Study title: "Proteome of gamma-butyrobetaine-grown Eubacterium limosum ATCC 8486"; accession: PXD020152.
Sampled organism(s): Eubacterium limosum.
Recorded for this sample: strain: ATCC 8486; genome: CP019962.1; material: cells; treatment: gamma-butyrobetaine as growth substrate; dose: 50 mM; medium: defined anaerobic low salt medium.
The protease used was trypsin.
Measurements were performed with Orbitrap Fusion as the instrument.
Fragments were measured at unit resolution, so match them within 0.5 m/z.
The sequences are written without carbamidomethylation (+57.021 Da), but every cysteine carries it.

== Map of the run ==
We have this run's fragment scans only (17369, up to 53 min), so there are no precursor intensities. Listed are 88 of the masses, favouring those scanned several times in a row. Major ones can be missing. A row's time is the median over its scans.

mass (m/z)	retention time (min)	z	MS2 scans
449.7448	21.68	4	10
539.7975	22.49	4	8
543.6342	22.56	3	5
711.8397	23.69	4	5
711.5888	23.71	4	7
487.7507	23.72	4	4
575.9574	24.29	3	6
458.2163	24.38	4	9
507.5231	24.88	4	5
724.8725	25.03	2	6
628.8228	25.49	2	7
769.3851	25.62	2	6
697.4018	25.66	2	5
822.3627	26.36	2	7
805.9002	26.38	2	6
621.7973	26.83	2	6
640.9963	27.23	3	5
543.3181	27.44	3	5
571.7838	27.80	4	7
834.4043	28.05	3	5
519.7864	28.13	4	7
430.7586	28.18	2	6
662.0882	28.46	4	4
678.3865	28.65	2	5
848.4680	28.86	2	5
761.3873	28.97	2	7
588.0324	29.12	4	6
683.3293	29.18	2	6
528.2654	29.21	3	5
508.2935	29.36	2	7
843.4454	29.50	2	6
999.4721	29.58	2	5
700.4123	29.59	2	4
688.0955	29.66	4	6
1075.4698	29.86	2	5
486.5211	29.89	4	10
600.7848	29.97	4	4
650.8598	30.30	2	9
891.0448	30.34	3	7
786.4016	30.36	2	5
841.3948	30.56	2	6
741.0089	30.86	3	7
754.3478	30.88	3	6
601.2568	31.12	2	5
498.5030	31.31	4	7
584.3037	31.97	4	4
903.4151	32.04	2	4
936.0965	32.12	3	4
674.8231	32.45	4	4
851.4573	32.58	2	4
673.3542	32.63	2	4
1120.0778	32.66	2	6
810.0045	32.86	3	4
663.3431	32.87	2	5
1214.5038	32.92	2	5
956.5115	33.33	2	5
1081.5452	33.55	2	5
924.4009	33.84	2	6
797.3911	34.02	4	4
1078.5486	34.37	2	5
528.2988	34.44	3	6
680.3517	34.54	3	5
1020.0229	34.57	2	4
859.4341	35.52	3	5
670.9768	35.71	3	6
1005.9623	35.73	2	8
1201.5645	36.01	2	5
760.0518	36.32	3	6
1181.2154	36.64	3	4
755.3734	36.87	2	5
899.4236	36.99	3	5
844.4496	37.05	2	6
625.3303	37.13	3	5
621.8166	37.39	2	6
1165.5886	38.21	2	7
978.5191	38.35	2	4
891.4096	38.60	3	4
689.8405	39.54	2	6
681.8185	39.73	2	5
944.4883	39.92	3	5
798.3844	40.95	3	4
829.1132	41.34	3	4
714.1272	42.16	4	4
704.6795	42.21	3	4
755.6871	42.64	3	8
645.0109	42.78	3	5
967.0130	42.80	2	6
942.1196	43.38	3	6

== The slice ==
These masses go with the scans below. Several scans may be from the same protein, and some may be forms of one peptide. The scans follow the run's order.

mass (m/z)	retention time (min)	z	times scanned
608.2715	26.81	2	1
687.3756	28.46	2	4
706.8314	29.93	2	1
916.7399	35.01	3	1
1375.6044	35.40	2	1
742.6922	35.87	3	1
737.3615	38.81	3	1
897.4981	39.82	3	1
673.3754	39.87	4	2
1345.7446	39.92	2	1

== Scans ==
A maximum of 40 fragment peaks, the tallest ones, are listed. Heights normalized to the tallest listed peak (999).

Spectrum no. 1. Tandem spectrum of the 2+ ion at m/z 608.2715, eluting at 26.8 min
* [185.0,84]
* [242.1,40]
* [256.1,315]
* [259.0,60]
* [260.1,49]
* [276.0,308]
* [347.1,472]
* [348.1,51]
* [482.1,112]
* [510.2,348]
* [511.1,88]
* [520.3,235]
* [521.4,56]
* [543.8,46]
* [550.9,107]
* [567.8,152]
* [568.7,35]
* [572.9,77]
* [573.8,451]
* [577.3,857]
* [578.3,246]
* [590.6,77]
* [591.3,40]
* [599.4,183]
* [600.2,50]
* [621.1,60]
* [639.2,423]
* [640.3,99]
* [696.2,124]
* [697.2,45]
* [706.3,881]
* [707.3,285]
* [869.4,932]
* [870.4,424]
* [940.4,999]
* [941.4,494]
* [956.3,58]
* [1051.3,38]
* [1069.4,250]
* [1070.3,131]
Fragment matches: y8 at 940.4, y7 at 869.4, y6 at 706.3, y5 at 577.3, y8 iso1 at 941.4, b3 at 347.1, y7 iso1 at 870.4, b5 at 639.2, b4 at 510.2, b2 at 276.0, y6 iso1 at 707.3, b9 at 1069.4, y5 iso1 at 578.3, y4 at 520.3, parent-H2O(2+) at 599.4, b9 iso1 at 1070.3, b6 at 696.2, a4 at 482.1, y9(2+) at 550.9, b5 iso1 at 640.3, b4 iso1 at 511.1, b5-H2O at 621.1, b2-NH3 at 259.0, b8 at 956.3, y4 iso1 at 521.4, b6 iso1 at 697.2, y2-H2O at 242.1, b9-H2O at 1051.3
Ranked matches:
1. DCAYEGPYLK	99%

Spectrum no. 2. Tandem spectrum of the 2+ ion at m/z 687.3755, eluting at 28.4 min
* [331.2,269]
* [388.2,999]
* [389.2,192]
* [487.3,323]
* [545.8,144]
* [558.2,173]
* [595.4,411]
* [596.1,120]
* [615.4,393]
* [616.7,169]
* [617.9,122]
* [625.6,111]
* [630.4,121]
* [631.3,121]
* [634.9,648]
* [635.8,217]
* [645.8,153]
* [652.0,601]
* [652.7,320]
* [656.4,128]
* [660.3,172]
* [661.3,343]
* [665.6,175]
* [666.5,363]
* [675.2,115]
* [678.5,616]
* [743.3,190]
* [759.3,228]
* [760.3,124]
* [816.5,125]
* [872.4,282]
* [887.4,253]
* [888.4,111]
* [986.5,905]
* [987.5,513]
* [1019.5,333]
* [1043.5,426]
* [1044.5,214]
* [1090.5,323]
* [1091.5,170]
Fragment matches: y4 at 388.2, b10 at 986.5, parent-H2O(2+) at 678.5, y13(2+) at 652.0, b10 iso1 at 987.5, b11 at 1043.5, y12(2+) at 595.4, y7 at 615.4, y10 at 1019.5, y5 at 487.3, y11 at 1090.5, y9 at 872.4, y3 at 331.2, b9 at 887.4, b7 at 759.3, b11 iso1 at 1044.5, y4 iso1 at 389.2, y8 at 743.3, y6 at 558.2, y11 iso1 at 1091.5, y11(2+) at 545.8, b7 iso1 at 760.3, b6 at 631.3, b9 iso1 at 888.4
Ranked matches:
1. ALVAFEQGAVGPSK	99%

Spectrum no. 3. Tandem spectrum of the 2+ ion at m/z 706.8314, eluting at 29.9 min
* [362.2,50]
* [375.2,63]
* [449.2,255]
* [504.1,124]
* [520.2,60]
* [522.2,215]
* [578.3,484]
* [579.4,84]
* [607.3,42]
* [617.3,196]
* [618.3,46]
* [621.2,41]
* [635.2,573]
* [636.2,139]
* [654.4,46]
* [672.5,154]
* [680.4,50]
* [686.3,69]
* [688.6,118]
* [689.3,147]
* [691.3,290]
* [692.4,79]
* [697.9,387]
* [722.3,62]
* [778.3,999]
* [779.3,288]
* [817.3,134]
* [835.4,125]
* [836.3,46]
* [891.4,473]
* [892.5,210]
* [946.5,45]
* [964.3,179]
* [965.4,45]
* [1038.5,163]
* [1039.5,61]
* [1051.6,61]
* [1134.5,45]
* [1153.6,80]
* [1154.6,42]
Fragment matches: y8 at 778.3, b6 at 635.2, y6 at 578.3, y9 at 891.4, parent-H2O(2+) at 697.9, y7 at 691.3, y8 iso1 at 779.3, y5 at 449.2, b5 at 522.2, y9 iso1 at 892.5, b6-H2O at 617.3, b9 at 964.3, y10 at 1038.5, b6 iso1 at 636.2, b8-H2O at 817.3, b8 at 835.4, b5-H2O at 504.1, y6 iso1 at 579.4, y11 at 1153.6, y7 iso1 at 692.4, b4 at 375.2, b7 at 722.3, b10 at 1051.6, y10 iso1 at 1039.5, y4 at 362.2, b6-H2O iso1 at 618.3, b8 iso1 at 836.3, b11-H2O at 1134.5, b9-H2O at 946.5, b9 iso1 at 965.4, a6 at 607.3, y11 iso1 at 1154.6
Ranked matches:
1. DGSDFLSIESTGGK	99%

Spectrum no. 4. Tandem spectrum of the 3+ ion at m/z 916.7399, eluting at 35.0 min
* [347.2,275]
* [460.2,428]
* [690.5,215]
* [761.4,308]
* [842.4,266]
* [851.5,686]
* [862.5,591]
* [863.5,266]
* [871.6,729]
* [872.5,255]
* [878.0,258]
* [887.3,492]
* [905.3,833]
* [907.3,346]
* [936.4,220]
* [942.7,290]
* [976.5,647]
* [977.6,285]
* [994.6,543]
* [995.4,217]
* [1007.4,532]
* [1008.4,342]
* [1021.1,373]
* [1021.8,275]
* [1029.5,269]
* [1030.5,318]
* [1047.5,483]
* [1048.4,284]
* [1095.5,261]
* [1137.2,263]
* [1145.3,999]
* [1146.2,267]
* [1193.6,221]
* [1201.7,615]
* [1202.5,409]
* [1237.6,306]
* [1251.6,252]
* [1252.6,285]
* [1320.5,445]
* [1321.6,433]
Fragment matches: b23(2+) at 1145.3, y17(2+) at 871.6, b17(2+) at 851.5, y9 at 976.5, b24(2+) at 1201.7, y8 at 862.5, b20(2+) at 994.6, b10 at 1007.4, b18(2+) at 887.3, y10 at 1047.5, y4 at 460.2, b21-H2O(2+) at 1021.1, y18(2+) at 907.3, b10 iso1 at 1008.4, y7 at 761.4, y19(2+) at 942.7, y9 iso1 at 977.6, y10 iso1 at 1048.4, y3 at 347.2, y10-H2O at 1029.5, y8 iso1 at 863.5, b17-H2O(2+) at 842.4, b22(2+) at 1095.5, b18-H2O(2+) at 878.0, y12 at 1251.6, b9 at 936.4, y6 at 690.5
Ranked matches:
1. LSDANGCFAAGDSACGFANTAMVLAEK	99%

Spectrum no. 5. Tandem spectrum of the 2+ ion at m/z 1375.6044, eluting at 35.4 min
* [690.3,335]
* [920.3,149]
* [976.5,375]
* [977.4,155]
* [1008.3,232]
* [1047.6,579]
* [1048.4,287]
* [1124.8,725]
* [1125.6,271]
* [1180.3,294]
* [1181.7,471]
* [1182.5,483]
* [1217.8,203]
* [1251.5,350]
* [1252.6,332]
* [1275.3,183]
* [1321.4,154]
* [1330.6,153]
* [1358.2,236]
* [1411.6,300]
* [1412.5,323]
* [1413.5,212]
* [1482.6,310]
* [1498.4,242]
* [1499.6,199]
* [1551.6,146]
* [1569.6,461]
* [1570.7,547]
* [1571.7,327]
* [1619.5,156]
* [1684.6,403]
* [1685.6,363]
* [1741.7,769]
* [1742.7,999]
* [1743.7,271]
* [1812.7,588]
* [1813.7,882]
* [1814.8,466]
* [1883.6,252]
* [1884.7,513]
Fragment matches: y17 iso1 at 1742.7, y17 at 1741.7, y22(2+) at 1124.8, y18 at 1812.7, y10 at 1047.6, y15 iso1 at 1570.7, y15 at 1569.6, y16 at 1684.6, y9 at 976.5, y16 iso1 at 1685.6, y12 at 1251.5, y6 at 690.3, y12 iso1 at 1252.6, y13 iso1 at 1412.5, y14 at 1482.6, y13 at 1411.6, b12 at 1180.3, y19 at 1883.6, b15 at 1498.4, b10 at 1008.3, y24(2+) at 1217.8, y25(2+) at 1275.3, y9 iso1 at 977.4, b14-NH3 at 1321.4, b9-NH3 at 920.3, y15-H2O at 1551.6
Ranked matches:
1. LSDAN(deam)GCFAAGDSACGFANTAMVLAEK as its M+1 isotope	90%

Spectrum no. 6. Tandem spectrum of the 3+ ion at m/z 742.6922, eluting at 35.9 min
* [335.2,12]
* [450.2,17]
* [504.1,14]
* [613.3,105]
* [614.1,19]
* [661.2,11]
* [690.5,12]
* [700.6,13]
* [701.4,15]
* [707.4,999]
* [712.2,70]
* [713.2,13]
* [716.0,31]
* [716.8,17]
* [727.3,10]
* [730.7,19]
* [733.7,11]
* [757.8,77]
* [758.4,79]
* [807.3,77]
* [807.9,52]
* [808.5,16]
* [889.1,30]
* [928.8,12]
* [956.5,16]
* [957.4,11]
Fragment matches: y4 at 613.3, b7 at 758.4, b14(2+) at 757.8, y5 at 712.2, b15(2+) at 807.9, b16(2+) at 889.1, y4 iso1 at 614.1, y5 iso1 at 713.2
Ranked matches:
1. LLSEM(ox)APVVGMEQLVYDCR	90%

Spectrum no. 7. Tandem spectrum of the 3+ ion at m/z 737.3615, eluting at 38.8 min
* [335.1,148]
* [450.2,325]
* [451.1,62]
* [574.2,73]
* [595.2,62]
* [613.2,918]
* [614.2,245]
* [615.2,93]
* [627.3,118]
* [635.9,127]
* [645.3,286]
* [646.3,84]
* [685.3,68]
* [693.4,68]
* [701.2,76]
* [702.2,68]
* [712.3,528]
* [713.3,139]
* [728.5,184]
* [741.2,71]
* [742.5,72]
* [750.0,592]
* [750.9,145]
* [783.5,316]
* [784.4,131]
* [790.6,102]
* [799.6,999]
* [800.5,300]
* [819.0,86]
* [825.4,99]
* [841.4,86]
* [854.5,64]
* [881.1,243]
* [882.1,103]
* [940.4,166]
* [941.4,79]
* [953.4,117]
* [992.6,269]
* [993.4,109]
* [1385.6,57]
Relative to scan 6, the neutral mass is about 15.99 Da lighter. The peaks in common include scan 6's y4 and y5. Moved by the same mass, divided by the ion's charge: scan 6's b7 to 742.5, b14(2+) to 750.0, b15(2+) to 799.6, b16(2+) to 881.1.
Fragment matches: b15(2+) at 799.6, y4 at 613.2, b14(2+) at 750.0, y5 at 712.3, y3 at 450.2, y13(2+) at 783.5, b6 at 645.3, y17(2+) at 992.6, y4 iso1 at 614.2, b16(2+) at 881.1, y2 at 335.1, y5 iso1 at 713.3, y10(2+) at 635.9, y7 at 953.4, b15-H2O(2+) at 790.6, y6 at 825.4, y14(2+) at 819.0, b8 at 841.4, b6 iso1 at 646.3, b5 at 574.2, b7 at 742.5, y11(2+) at 685.3, b13(2+) at 693.4, y4-H2O at 595.2, y3 iso1 at 451.1, b13 at 1385.6
Ranked matches:
1. LLSEMAPVVGMEQLVYDCR	99%

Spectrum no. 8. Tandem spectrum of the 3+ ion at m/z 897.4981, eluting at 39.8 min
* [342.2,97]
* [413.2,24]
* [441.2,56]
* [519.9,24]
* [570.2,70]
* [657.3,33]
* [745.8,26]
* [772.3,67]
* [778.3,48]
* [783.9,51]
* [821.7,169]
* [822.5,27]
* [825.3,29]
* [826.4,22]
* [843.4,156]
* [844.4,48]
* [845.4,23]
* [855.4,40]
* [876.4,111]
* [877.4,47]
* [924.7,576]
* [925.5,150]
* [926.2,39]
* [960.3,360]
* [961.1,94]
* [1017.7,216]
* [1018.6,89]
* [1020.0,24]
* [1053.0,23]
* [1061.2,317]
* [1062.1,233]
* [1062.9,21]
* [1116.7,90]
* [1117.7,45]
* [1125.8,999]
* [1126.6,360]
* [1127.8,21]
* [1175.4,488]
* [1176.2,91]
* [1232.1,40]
Fragment matches: y20(2+) at 1125.8, y16(2+) at 924.7, y21(2+) at 1175.4, y17(2+) at 960.3, y19(2+) at 1061.2, y18(2+) at 1017.7, y22(3+) at 821.7, b8 at 843.4, b16(2+) or y15(2+) at 876.4, b3 at 342.2, y20-H2O(2+) at 1116.7, b5 at 570.2, b7 at 772.3, b4 at 441.2, b8 iso1 at 844.4, b6 at 657.3, b8-H2O at 825.3, y9(2+) at 519.9
Ranked matches:
1. DLLVESDAPLDVQAWVLRPDVVIK	45%
2. DLLVESDAPLDVQAWVLRPDVVLK	45%
Mass alone cannot separate the I and L versions.

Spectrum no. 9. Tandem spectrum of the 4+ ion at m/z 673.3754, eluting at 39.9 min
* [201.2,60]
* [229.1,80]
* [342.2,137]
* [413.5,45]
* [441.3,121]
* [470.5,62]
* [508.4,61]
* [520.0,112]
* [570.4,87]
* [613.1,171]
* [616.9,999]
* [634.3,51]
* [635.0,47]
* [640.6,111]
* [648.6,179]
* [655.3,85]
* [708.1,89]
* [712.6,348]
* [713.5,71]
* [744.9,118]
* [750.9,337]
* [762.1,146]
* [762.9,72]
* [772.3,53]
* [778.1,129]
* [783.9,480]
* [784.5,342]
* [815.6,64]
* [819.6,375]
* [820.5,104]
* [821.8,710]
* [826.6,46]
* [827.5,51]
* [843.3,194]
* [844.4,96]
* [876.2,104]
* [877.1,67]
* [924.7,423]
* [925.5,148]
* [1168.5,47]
Fragment matches: y16(3+) at 616.9, y22(3+) at 821.8, y21(3+) at 783.9, y16(2+) at 924.7, y14(2+) at 819.6, y12(2+) at 712.6, y20(3+) at 750.9, b8 at 843.3, y11(2+) at 648.6, y10(2+) at 613.1, y13(2+) at 762.1, b3 at 342.2, b4 at 441.3, y20-H2O(3+) at 744.9, y9(2+) at 520.0, y17(3+) at 640.6, y15(2+) at 876.2, b8 iso1 at 844.4, y19(3+) at 708.1, b5 at 570.4, b2 at 229.1, y8(2+) at 470.5, y13(3+) at 508.4, a2 at 201.2, b7 at 772.3, b12(2+) at 634.3, b11 at 1168.5, y7 at 826.6
Ranked matches:
1. DLLVESDAPLDVQAWVLRPDVVIK	50%
2. DLLVESDAPLDVQAWVLRPDVVLK	50%
Mass alone cannot separate the I and L versions.

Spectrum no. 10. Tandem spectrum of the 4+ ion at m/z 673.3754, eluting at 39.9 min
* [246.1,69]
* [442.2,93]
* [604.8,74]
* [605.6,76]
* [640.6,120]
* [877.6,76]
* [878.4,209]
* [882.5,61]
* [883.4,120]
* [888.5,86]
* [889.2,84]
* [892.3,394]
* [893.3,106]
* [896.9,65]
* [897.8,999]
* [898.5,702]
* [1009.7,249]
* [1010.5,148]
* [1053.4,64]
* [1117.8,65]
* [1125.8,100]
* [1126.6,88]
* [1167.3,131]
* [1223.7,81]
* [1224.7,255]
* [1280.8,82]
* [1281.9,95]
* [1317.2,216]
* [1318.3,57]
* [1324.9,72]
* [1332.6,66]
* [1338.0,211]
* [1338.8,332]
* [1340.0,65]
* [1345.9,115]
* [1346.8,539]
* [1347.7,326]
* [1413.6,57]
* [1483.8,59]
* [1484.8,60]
Fragment matches: y10 at 1224.7, y17(3+) at 640.6, y20(2+) at 1125.8, b10 at 1053.4
Ranked matches:
1. DLLVESDAPLDVQAWVLRPDVVIK	30%
2. DLLVESDAPLDVQAWVLRPDVVLK	30%
Mass alone cannot separate the I and L versions.

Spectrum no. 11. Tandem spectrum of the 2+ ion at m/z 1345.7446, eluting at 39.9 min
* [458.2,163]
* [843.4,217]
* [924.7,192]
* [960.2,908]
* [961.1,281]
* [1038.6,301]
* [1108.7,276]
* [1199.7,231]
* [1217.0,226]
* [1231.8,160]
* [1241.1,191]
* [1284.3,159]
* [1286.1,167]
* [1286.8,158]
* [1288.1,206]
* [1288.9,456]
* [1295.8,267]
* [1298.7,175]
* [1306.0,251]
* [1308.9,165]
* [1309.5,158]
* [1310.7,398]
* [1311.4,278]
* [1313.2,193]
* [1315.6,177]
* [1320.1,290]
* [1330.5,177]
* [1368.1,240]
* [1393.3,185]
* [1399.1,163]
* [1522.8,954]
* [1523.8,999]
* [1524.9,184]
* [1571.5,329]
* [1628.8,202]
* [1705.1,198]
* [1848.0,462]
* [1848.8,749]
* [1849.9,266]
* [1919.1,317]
Fragment matches: y13 iso1 at 1523.8, y13 at 1522.8, y17(2+) at 960.2, y16 at 1848.0, y17 at 1919.1, y9 at 1038.6, y11 at 1295.8, b8 at 843.4, y23(2+) at 1288.1, y16(2+) at 924.7, y4 at 458.2, y22(2+) at 1231.8
Ranked matches:
1. DLLVESDAPLDVQAWVLRPDVVIK	45%
2. DLLVESDAPLDVQAWVLRPDVVLK	45%
Mass alone cannot separate the I and L versions.

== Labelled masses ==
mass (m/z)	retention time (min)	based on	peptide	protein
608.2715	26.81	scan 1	DCAYEGPYLK	Methanol--corrinoid methyltransferase (A0AAC9QWL9)
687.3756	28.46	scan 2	ALVAFEQGAVGPSK	Methanol--corrinoid methyltransferase (A0AAC9QWL9)
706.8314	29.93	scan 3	DGSDFLSIESTGGK	Methanol--corrinoid methyltransferase (A0AAC9QWL9)
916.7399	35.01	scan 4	LSDANGCFAAGDSACGFANTAMVLAEK	Methanol--corrinoid methyltransferase (A0AAC9QWL9)
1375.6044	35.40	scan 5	LSDAN(deam)GCFAAGDSACGFANTAMVLAEK as its M+1 isotope	Methanol--corrinoid methyltransferase (A0AAC9QWL9)
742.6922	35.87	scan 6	LLSEM(ox)APVVGMEQLVYDCR	Methanol--corrinoid methyltransferase (A0AAC9QWL9)
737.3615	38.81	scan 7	LLSEMAPVVGMEQLVYDCR	Methanol--corrinoid methyltransferase (A0AAC9QWL9)
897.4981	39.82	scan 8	DLLVESDAPLDVQAWVLRPDVVIK (I or L uncertain)	Methanol--corrinoid methyltransferase (A0AAC9QWL9)
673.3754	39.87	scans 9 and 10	DLLVESDAPLDVQAWVLRPDVVIK (I or L uncertain)	Methanol--corrinoid methyltransferase (A0AAC9QWL9)
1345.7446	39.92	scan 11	DLLVESDAPLDVQAWVLRPDVVIK (I or L uncertain)	Methanol--corrinoid methyltransferase (A0AAC9QWL9)

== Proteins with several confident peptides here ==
- Scans 1, 2, 3, 4, 5, 6, 7, 8, 9 and 11: 6 peptides of Methanol--corrinoid methyltransferase (B2M23_16850, A0AAC9QWL9). These scans cover residues 158-171, 208-234, 253-276, 319-337 and 353-376 of its 460 residues. Scan 10 may belong here too.